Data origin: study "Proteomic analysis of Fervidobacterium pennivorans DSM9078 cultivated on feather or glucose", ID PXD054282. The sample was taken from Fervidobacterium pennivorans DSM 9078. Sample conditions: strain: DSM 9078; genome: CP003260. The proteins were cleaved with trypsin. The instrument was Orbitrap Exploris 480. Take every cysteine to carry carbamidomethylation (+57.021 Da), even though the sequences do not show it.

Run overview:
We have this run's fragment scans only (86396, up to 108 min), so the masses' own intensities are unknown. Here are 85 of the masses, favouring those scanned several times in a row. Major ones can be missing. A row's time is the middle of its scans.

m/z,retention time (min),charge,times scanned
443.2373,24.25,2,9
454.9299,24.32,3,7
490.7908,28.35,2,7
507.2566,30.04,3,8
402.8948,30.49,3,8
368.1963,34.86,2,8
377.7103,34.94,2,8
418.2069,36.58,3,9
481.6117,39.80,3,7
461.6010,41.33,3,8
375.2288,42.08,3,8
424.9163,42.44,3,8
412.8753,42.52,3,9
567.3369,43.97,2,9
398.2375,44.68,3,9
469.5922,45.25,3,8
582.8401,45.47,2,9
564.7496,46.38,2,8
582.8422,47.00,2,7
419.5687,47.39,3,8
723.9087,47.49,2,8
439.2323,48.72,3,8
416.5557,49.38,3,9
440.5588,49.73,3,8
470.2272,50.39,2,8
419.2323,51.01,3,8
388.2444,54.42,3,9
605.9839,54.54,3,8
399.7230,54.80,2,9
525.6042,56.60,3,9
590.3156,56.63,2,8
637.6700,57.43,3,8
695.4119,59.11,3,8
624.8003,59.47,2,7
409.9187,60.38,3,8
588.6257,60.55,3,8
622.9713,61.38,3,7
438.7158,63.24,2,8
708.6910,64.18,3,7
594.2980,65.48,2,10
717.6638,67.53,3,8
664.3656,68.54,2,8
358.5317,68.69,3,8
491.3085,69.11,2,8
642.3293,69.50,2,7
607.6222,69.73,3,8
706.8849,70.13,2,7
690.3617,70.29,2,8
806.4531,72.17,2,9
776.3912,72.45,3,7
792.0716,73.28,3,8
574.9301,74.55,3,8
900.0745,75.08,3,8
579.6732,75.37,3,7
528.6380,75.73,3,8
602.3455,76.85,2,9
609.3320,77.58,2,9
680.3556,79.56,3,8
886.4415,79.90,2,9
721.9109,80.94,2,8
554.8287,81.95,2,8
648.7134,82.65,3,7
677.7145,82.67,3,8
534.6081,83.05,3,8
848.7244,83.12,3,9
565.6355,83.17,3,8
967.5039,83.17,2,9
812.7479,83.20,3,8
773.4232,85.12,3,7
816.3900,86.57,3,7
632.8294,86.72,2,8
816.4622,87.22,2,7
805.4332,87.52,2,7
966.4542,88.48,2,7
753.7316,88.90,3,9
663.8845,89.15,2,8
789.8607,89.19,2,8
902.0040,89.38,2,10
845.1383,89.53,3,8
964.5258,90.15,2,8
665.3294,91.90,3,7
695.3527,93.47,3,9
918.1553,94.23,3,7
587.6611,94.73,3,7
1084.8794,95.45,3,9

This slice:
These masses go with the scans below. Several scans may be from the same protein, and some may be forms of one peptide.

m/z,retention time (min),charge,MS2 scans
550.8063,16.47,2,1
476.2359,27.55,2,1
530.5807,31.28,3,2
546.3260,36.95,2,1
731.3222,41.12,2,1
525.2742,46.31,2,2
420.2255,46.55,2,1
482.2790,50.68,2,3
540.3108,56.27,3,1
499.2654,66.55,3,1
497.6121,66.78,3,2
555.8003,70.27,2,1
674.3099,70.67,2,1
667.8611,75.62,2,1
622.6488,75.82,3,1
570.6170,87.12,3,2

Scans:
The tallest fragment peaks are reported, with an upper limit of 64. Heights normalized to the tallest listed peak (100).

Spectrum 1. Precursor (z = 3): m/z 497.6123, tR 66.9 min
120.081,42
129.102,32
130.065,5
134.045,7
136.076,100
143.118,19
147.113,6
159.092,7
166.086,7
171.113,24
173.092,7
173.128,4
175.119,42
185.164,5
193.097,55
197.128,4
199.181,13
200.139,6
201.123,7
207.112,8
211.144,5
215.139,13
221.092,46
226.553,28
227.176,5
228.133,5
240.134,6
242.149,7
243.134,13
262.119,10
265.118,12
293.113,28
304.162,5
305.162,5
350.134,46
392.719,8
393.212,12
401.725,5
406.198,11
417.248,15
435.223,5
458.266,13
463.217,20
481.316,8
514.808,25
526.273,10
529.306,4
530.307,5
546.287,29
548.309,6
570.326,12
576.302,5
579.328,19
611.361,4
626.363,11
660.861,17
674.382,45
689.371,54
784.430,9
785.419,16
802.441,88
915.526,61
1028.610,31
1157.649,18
Explained peaks: 136.076 imm Y, 143.118 a2, 171.113 b2, 175.119 y1, 193.097 GY-CO internal, 199.181 LI-CO internal, 215.139 EL-CO internal, 221.092 GY internal, 227.176 LI internal, 242.149 IQ internal, 243.134 EL internal, 265.118 YE-CO internal, 293.113 YE internal, 304.162 y2, 350.134 GYE internal, 392.719 y6-H2O 2+, 393.212 y6-NH3 2+, 401.725 y6 2+, 406.198 YEL internal, 417.248 y3, 435.223 a4, 458.266 y7 2+, 463.217 b4, 514.808 y8 2+, 546.287 y4, 548.309 a5, 570.326 y9-H2O 2+, 576.302 b5, 579.328 y9 2+, 660.861 y10 2+, 674.382 y5, 689.371 y11 2+, 784.430 y6-H2O, 785.419 y6-NH3, 802.441 y6, 915.526 y7, 1028.610 y8, 1157.649 y9
Hits:
* LGYELIQKELER	firm
Source protein: Iron-only hydrogenase maturation protein HydG (Ferpe_0289, H9UA87)

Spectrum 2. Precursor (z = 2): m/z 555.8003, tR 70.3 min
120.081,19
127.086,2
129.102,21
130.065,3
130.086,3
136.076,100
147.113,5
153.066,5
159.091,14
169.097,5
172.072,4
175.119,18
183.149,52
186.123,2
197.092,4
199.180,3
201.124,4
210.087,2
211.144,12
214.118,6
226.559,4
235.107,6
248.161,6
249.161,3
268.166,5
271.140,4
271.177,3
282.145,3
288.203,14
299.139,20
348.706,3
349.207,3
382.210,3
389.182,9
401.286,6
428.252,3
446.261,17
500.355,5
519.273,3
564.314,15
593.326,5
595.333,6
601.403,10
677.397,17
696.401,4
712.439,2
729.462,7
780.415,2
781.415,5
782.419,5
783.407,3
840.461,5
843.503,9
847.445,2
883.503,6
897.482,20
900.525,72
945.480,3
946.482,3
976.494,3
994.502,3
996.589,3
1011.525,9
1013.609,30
Explained peaks: 120.081 imm F, 136.076 imm Y, 175.119 y1, 186.123 a2, 197.092 b2-NH3, 214.118 b2, 271.140 b3, 271.177 y2-NH3, 288.203 y2, 564.314 y4, 677.397 y5, 840.461 y6, 897.482 y7, 994.502 y8-NH3, 1011.525 y8
Hits:
* VNGYIFEIR	tentative
* VNGYLFEIR	speculative
Leucine and isoleucine cannot be told apart here.
Source protein: Lipoprotein (Ferpe_2038, H9UEZ2)

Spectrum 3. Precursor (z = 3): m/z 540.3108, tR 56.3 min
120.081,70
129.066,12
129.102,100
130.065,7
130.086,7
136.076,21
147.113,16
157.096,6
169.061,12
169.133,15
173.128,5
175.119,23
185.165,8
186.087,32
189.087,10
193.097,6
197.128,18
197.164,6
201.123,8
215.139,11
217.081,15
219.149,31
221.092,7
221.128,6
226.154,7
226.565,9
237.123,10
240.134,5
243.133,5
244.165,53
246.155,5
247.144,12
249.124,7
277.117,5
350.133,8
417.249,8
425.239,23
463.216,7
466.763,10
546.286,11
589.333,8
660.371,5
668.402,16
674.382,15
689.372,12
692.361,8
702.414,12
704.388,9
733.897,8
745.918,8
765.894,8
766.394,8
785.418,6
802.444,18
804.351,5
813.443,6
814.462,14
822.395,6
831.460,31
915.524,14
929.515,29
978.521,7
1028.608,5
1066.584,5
Compared with scan 1, the neutral mass is about 128.10 Da heavier. Recurring here: scan 1's y1, y3, y4, y5, y6, y7, y8 and y11 2+. Moved by the same mass: that scan's b5 to 704.388 (b6 here).
Explained peaks: 136.076 imm Y, 175.119 y1, 417.249 y3, 546.286 y4, 674.382 y5, 689.372 y11 2+, 704.388 b6, 745.918 y12 2+, 785.418 y6-NH3, 802.444 y6, 915.524 y7, 1028.608 y8
Hits:
* KLGYELIQKELER	firm
Source protein: Iron-only hydrogenase maturation protein HydG (Ferpe_0289, H9UA87)
Probably co-isolated: VFELTNNLK (2+, m/z 539.30): 147.113 y1, 247.144 b2, 589.333 y5, 702.414 y6, 831.460 y7, 978.521 y8

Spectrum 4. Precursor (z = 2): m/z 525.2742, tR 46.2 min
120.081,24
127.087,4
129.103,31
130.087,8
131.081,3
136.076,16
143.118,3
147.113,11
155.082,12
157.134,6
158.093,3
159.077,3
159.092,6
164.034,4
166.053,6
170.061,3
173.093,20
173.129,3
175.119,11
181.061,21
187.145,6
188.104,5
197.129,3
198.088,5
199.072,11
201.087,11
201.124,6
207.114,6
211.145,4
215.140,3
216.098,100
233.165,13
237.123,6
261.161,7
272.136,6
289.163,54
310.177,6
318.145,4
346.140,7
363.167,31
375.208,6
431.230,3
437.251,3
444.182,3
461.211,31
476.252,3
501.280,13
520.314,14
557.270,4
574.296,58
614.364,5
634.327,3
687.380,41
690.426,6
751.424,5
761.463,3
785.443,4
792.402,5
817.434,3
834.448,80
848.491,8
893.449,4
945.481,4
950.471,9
Explained peaks: 120.081 imm F, 158.093 y1-NH3, 175.119 y1, 188.104 a2, 198.088 b2-H2O, 199.072 b2-NH3, 216.098 b2, 233.165 FI-CO internal, 261.161 FI internal, 272.136 y2-NH3, 289.163 y2, 346.140 b3-NH3, 363.167 b3, 444.182 y4-NH3, 461.211 y4, 476.252 b4, 557.270 y5-NH3, 574.296 y5, 687.380 y6, 834.448 y7, 945.481 y8-NH3
Hits:
* SQFILGDNR	firm
Source protein: Iron-only hydrogenase maturation protein HydG (Ferpe_0289, H9UA87)

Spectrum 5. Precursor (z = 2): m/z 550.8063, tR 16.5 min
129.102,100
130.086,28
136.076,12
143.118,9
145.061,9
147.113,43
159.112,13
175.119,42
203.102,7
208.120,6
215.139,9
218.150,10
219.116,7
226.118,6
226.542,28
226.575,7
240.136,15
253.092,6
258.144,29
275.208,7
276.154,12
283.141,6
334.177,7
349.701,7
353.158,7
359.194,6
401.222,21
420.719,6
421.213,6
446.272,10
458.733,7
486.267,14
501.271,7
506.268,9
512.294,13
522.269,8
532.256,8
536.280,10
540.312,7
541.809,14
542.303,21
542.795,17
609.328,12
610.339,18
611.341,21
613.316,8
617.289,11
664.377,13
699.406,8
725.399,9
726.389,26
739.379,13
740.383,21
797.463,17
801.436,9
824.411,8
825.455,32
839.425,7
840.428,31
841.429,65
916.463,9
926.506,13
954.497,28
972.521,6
Explained peaks: 129.102 y1-H2O, 130.086 y1-NH3, 147.113 y1, 258.144 y2-H2O, 276.154 y2, 501.271 y8 2+, 726.389 b6, 797.463 a7, 825.455 b7, 926.506 a8, 954.497 b8
Hits:
* VNNRELVEK	firm
Source protein: Iron-only hydrogenase maturation protein HydG (Ferpe_0289, H9UA87)

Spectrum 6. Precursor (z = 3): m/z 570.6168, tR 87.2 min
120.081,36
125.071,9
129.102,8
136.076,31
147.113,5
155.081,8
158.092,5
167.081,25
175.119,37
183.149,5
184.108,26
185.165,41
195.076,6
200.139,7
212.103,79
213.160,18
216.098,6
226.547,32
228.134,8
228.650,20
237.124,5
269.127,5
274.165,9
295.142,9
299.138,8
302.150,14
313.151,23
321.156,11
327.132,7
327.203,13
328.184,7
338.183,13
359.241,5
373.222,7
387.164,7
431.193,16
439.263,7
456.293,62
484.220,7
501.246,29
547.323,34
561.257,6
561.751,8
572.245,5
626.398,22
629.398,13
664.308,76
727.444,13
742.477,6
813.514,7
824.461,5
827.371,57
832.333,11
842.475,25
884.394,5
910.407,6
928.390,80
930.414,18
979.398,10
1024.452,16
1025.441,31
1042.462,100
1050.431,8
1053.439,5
Explained peaks: 120.081 imm F, 129.102 y1-H2O, 147.113 y1, 274.165 y5 2+, 547.323 y5, 572.245 b5, 832.333 b7, 979.398 b8, 1050.431 b9
Hits:
* TGEHFMEFAIPGFVK	good
Source protein: Iron-only hydrogenase maturation protein HydG (Ferpe_0289, H9UA87)

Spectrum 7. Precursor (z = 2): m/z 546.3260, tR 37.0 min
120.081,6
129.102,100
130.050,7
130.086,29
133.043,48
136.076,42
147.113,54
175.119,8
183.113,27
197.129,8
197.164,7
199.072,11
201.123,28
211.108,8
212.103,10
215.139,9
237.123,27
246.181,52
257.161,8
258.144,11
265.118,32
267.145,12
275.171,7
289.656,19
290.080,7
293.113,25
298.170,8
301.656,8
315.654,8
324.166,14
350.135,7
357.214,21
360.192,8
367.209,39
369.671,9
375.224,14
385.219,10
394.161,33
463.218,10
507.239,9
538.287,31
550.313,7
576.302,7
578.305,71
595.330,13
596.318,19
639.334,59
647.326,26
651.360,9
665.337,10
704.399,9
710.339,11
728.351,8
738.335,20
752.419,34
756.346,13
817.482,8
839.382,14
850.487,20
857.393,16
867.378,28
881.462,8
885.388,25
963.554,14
Relative to scan 3, the neutral mass is about 527.27 Da lighter. Recurring here: that scan's b6. Moved by the same mass: that scan's y5 to 147.113 (y1 here), y6 to 275.171 (y2 here).
Explained peaks: 129.102 y1-H2O, 130.086 y1-NH3, 136.076 imm Y, 147.113 y1, 257.161 y2-H2O, 258.144 y2-NH3, 275.171 y2, 704.399 b6, 817.482 b7, 963.554 y8
Hits:
* KLGYELIQK	good
Source protein: Iron-only hydrogenase maturation protein HydG (Ferpe_0289, H9UA87)
Probably co-isolated: EVRPNCELTYEVK (3+, m/z 546.27): 246.181 y2, 375.224 y3, 385.219 b3, 538.287 y4, 596.318 b5, 639.334 y5, 752.419 y6, 756.346 b6, 881.462 y7, 885.388 b7

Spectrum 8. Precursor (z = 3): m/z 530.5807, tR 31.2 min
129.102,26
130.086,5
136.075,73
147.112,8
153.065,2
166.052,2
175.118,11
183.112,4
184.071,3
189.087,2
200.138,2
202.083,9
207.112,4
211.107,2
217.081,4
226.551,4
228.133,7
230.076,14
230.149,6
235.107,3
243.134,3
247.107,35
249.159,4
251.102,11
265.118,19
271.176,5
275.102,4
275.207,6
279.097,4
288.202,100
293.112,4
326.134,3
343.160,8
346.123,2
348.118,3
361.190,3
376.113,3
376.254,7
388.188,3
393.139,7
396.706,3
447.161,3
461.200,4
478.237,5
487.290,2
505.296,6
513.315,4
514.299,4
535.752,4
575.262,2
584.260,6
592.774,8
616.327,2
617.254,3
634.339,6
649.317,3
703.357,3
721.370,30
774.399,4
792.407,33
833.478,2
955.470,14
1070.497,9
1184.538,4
Explained peaks: 129.102 y1-H2O, 130.086 y1-NH3, 136.075 imm Y, 147.112 y1, 189.087 SE-CO internal, 200.138 LN-CO internal, 202.083 ND-CO internal, 207.112 YA-CO internal, 217.081 SE internal, 228.133 LN internal, 230.076 ND internal, 230.149 TK internal, 235.107 YA internal, 251.102 DY-CO internal, 265.118 a2, 275.102 b2-H2O, 275.207 y2, 279.097 DY internal, 293.112 b2, 343.160 LND internal, 346.123 SEE internal, 361.190 y6 2+, 376.254 y3, 388.188 b3-H2O, 393.139 NDY internal, 396.706 y7 2+, 478.237 y8 2+, 487.290 y4-H2O, 505.296 y4, 535.752 y9 2+, 584.260 y10-NH3 2+, 592.774 y10 2+, 616.327 y5-H2O, 617.254 b5-H2O, 634.339 y5, 649.317 y11 2+, 703.357 y6-H2O, 721.370 y6, 774.399 y7-H2O, 792.407 y7, 955.470 y8, 1070.497 y9, 1184.538 y10
Hits:
* EYLNDYASEETKK	firm
Source protein: Iron-only hydrogenase maturation protein HydG (Ferpe_0289, H9UA87)

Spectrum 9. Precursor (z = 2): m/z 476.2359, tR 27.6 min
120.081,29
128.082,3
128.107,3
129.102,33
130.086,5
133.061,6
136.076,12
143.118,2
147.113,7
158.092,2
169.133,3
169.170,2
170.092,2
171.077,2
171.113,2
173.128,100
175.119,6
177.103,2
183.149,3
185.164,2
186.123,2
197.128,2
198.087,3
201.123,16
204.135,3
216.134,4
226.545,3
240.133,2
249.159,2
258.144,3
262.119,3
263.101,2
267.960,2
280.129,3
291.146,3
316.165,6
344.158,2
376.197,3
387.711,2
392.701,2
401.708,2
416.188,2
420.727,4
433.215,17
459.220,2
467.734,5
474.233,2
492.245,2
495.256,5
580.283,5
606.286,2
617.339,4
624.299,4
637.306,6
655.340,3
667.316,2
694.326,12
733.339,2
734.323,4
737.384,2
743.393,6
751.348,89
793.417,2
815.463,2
Explained peaks: -
Hits: no peptide assigned

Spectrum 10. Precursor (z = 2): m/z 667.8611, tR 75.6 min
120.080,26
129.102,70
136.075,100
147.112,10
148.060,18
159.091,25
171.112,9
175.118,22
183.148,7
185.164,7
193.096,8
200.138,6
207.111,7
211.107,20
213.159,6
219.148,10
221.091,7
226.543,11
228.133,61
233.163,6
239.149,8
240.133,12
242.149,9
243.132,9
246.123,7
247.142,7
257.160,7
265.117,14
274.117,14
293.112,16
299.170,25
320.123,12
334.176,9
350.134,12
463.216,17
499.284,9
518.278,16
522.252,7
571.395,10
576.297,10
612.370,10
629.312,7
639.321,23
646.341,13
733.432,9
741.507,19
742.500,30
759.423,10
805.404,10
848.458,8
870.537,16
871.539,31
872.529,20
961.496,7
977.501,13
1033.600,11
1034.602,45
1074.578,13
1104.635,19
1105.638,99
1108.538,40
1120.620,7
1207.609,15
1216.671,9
Relative to scan 1, the neutral mass is about 156.11 Da lighter. Shared peaks include scan 1's b2, b4 and b5. Moved by the same mass: that scan's y2 to 148.060 (y1 here), y5 to 518.278 (y4 here), y6 to 646.341 (y5 here), y7 to 759.423 (y6 here).
Explained peaks: 136.075 imm Y, 148.060 y1, 171.112 b2, 243.132 y2-H2O, 334.176 b3, 350.134 GYE internal, 463.216 b4, 499.284 IQKE internal, 518.278 y4, 576.297 b5, 629.312 y5-NH3, 646.341 y5, 759.423 y6, 1074.578 b9
Hits:
* LGYELIQKELE	good
Source protein: Iron-only hydrogenase maturation protein HydG (Ferpe_0289, H9UA87)

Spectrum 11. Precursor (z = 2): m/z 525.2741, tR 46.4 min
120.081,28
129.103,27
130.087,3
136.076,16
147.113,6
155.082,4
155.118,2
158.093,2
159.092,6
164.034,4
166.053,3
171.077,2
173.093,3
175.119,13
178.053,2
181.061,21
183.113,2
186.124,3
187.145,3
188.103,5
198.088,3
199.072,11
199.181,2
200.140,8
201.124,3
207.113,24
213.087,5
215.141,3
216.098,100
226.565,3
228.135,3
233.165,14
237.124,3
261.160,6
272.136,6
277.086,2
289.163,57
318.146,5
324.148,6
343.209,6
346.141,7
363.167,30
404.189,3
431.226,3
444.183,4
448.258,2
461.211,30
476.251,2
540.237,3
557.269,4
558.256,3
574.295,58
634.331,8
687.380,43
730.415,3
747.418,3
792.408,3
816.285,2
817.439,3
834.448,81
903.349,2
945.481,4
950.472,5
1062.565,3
Same precursor as scan 4 and at about the same time. The peaks in common include scan 4's b3, b4, y1, y2, y4, y5, y6 and y7.
Explained peaks: 120.081 imm F, 158.093 y1-NH3, 175.119 y1, 188.103 a2, 198.088 b2-H2O, 199.072 b2-NH3, 216.098 b2, 233.165 FI-CO internal, 261.160 FI internal, 272.136 y2-NH3, 289.163 y2, 346.141 b3-NH3, 363.167 b3, 404.189 y3, 444.183 y4-NH3, 448.258 a4, 461.211 y4, 476.251 b4, 557.269 y5-NH3, 574.295 y5, 687.380 y6, 834.448 y7, 945.481 y8-NH3
Hits:
* SQFILGDNR	firm
Source protein: Iron-only hydrogenase maturation protein HydG (Ferpe_0289, H9UA87)

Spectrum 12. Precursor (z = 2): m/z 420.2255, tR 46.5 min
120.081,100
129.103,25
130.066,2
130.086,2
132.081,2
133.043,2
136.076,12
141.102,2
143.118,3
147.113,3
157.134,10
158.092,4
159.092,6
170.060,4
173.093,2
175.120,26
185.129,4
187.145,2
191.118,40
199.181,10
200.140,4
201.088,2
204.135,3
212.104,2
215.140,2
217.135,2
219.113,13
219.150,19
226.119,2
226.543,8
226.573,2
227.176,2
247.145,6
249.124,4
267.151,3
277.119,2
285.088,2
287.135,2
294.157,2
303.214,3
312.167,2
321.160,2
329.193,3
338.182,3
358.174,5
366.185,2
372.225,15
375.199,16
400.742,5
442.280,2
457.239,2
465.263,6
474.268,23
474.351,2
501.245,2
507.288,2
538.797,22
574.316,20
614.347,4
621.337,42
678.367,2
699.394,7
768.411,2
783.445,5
Explained peaks: 120.081 imm F, 158.092 y1-NH3, 173.093 AE-CO internal, 175.120 y1, 191.118 a2, 201.088 AE internal, 219.113 b2, 219.150 FV-CO internal, 247.145 FV internal, 287.135 y2-NH3, 358.174 y3-NH3, 366.185 b3, 375.199 y3, 457.239 y4-NH3, 474.268 y4, 621.337 y5, 768.411 y6
Hits:
* AFFVAER	firm
Source protein: Lipoprotein (Ferpe_2038, H9UEZ2)

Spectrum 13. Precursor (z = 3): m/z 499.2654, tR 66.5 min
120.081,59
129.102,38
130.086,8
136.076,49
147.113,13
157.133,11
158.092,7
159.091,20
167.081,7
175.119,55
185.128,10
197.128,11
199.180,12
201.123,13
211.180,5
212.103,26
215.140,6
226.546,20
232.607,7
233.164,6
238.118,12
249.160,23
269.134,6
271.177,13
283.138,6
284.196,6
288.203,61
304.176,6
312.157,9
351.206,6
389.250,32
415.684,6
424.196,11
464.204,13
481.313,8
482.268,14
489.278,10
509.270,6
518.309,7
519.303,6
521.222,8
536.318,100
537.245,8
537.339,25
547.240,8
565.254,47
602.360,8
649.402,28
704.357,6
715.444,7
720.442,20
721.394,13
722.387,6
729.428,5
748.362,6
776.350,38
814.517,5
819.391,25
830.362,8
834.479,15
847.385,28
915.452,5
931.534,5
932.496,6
Explained peaks: 120.081 imm F, 158.092 y1-NH3, 175.119 y1, 197.128 TL-H2O internal, 212.103 PN internal, 215.140 TL internal, 232.607 b3 2+, 271.177 y2-NH3, 283.138 PNA internal, 288.203 y2, 304.176 b2, 389.250 y3, 415.684 b7-NH3 2+, 424.196 b7 2+, 464.204 b3, 518.309 y4-H2O, 536.318 y4, 547.240 b4-H2O, 565.254 b4, 649.402 y5, 720.442 y6, 776.350 b6, 819.391 a7, 830.362 b7-NH3, 834.479 y7, 847.385 b7, 931.534 y8
Hits:
* RFCTPNALFTLR	firm
Source protein: Iron-only hydrogenase maturation protein HydG (Ferpe_0289, H9UA87)
Probably co-isolated: IAVLLGGISR (2+, m/z 499.82): 185.128 b2, 284.196 b3, 489.278 y5, 602.360 y6, 715.444 y7, 814.517 y8

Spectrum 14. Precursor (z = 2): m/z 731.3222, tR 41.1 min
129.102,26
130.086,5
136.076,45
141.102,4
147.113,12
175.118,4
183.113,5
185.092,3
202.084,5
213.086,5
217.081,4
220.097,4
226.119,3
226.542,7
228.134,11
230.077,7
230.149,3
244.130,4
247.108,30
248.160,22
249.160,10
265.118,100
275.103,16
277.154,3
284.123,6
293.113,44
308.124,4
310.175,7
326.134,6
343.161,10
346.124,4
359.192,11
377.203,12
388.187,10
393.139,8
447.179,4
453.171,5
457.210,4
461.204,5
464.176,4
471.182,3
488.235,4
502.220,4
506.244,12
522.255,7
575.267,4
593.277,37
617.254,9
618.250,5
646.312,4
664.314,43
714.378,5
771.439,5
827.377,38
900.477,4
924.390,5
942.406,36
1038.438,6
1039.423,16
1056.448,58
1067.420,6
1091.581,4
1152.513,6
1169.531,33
Against scan 8, the neutral mass is about 128.09 Da lighter. The peaks in common include that scan's b2 and y1. Shifted by that mass: scan 8's y3 to 248.160 (y2 here), y4 to 377.203 (y3 here), y5 to 506.244 (y4 here), y6 to 593.277 (y5 here), y7 to 664.314 (y6 here).
Explained peaks: 129.102 y1-H2O, 130.086 y1-NH3, 136.076 imm Y, 147.113 y1, 202.084 ND-CO internal, 217.081 SE internal, 228.134 LN internal, 230.077 ND internal, 230.149 y2-H2O, 248.160 y2, 249.160 YL-CO internal, 265.118 a2, 275.103 b2-H2O, 277.154 YL internal, 293.113 b2, 343.161 LND internal, 346.124 SEE internal, 359.192 y3-H2O, 377.203 y3, 388.187 b3-H2O, 393.139 NDY internal, 464.176 NDYA internal, 488.235 y4-H2O, 506.244 y4, 575.267 y5-H2O, 593.277 y5, 617.254 b5-H2O, 664.314 y6, 827.377 y7, 924.390 y8-H2O, 942.406 y8, 1038.438 y9-H2O, 1039.423 y9-NH3, 1056.448 y9, 1152.513 y10-NH3, 1169.531 y10
Hits:
* EYLNDYASEETK	firm
Source protein: Iron-only hydrogenase maturation protein HydG (Ferpe_0289, H9UA87)

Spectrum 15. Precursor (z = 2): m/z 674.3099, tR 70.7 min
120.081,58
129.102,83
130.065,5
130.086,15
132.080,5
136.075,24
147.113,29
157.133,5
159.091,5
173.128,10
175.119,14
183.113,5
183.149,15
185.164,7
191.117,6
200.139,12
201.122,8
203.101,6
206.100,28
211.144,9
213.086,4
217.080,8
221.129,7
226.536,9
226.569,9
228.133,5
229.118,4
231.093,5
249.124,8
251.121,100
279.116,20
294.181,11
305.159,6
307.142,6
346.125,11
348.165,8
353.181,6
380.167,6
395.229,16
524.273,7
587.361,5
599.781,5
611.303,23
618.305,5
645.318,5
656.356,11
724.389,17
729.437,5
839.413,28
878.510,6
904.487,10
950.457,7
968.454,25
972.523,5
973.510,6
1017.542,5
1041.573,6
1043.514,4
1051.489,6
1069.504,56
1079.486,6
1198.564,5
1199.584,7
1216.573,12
Explained peaks: 120.081 imm F, 129.102 y1-H2O, 130.086 y1-NH3, 147.113 y1, 173.128 IS-CO internal, 183.113 IS-H2O internal, 201.122 IS internal, 217.080 SE internal, 221.129 FT-CO internal, 229.118 DI internal, 249.124 FT internal, 251.121 a2, 279.116 b2, 294.181 y2, 346.125 TED internal, 380.167 b3, 395.229 y3, 524.273 y4, 599.781 y10-H2O 2+, 611.303 y5, 724.389 y6, 839.413 y7, 968.454 y8, 1051.489 y9-H2O, 1069.504 y9, 1198.564 y10-H2O, 1216.573 y10
Hits:
* MFTEDISETFK	firm
Source protein: Lipoprotein (Ferpe_2038, H9UEZ2)

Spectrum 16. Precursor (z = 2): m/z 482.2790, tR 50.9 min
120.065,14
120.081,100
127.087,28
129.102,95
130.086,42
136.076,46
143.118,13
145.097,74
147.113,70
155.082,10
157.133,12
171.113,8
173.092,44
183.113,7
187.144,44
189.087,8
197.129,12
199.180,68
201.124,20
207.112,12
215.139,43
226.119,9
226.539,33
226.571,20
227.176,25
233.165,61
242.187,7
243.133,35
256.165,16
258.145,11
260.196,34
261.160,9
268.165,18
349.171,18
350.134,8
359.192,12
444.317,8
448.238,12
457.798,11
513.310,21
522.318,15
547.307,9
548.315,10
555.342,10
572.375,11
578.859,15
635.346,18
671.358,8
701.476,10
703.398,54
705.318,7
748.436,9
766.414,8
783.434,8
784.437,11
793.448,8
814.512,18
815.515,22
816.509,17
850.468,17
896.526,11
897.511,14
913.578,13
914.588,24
Explained peaks: 129.102 y1-H2O, 130.086 y1-NH3, 136.076 imm Y, 143.118 a2, 147.113 y1, 171.113 b2, 258.145 y2-NH3, 793.448 y6, 850.468 y7
Hits:
* LGYELIQK	tentative
Source protein: Iron-only hydrogenase maturation protein HydG (Ferpe_0289, H9UA87), if the peptide is right
Probably co-isolated: ATLIEVNKQAILK (3+, m/z 480.96): 173.092 b2, 260.196 y2, 444.317 y4, 572.375 y5, 814.512 y7, 913.578 y8

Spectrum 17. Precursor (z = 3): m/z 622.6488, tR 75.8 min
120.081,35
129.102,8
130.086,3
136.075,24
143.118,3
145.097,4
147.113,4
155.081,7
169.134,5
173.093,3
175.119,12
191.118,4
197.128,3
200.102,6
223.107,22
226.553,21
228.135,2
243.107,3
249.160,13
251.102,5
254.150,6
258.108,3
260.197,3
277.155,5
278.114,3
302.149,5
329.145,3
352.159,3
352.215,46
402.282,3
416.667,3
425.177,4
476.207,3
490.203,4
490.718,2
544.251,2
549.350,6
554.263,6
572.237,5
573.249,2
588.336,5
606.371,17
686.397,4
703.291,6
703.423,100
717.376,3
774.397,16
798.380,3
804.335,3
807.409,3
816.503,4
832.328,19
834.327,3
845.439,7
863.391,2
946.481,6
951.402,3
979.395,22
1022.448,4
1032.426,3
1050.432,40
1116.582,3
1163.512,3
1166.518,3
Compared with scan 6, this peptide measures about 156.10 Da heavier. Recurring here: that scan's b7, b8 and b9. Moved by the same mass, divided by the ion's charge: that scan's y5 to 703.423 (y6 here), y5 2+ to 352.215 (y6 2+ here).
Explained peaks: 120.081 imm F, 155.081 PG internal, 175.119 y1, 302.149 PGF internal, 352.215 y6 2+, 402.282 y3, 416.667 b7 2+, 425.177 b4, 490.203 b8 2+, 549.350 y4, 606.371 y5, 686.397 y6-NH3, 703.291 b6, 703.423 y6, 804.335 a7, 816.503 y7, 832.328 b7, 951.402 a8, 979.395 b8, 1032.426 b9-H2O, 1050.432 b9, 1163.512 b10
Hits:
* TGEHFMEFAIPGFVKR	firm
Source protein: Iron-only hydrogenase maturation protein HydG (Ferpe_0289, H9UA87)

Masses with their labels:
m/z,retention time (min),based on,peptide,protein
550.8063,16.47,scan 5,VNNRELVEK,Iron-only hydrogenase maturation protein HydG (H9UA87)
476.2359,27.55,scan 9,unknown,-
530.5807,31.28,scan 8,EYLNDYASEETKK,Iron-only hydrogenase maturation protein HydG (H9UA87)
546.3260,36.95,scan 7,KLGYELIQK,Iron-only hydrogenase maturation protein HydG (H9UA87)
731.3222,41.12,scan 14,EYLNDYASEETK,Iron-only hydrogenase maturation protein HydG (H9UA87)
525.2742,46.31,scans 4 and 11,SQFILGDNR,Iron-only hydrogenase maturation protein HydG (H9UA87)
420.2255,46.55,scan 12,AFFVAER,Lipoprotein (H9UEZ2)
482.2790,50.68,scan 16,LGYELIQK (only a guess),"Iron-only hydrogenase maturation protein HydG (H9UA87), if the peptide is right"
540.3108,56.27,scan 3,KLGYELIQKELER,Iron-only hydrogenase maturation protein HydG (H9UA87)
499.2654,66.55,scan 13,RFCTPNALFTLR,Iron-only hydrogenase maturation protein HydG (H9UA87)
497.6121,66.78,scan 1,LGYELIQKELER,Iron-only hydrogenase maturation protein HydG (H9UA87)
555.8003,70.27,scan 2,VNGYIFEIR (I or L uncertain),Lipoprotein (H9UEZ2)
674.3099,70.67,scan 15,MFTEDISETFK,Lipoprotein (H9UEZ2)
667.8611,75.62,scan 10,LGYELIQKELE,Iron-only hydrogenase maturation protein HydG (H9UA87)
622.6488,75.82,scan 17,TGEHFMEFAIPGFVKR,Iron-only hydrogenase maturation protein HydG (H9UA87)
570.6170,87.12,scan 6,TGEHFMEFAIPGFVK,Iron-only hydrogenase maturation protein HydG (H9UA87)

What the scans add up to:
- Scans 1, 3, 4, 5, 6, 7, 8, 10, 11, 13, 14 and 17: 11 peptides of Iron-only hydrogenase maturation protein HydG (Ferpe_0289, H9UA87). These scans cover residues 359-367 and 395-455 of its 469 residues. Scan 16 may belong here too.
- Scans 2, 12 and 15: 3 peptides of Lipoprotein (Ferpe_2038, H9UEZ2). These scans cover residues 167-175 and 195-212 of its 250 residues.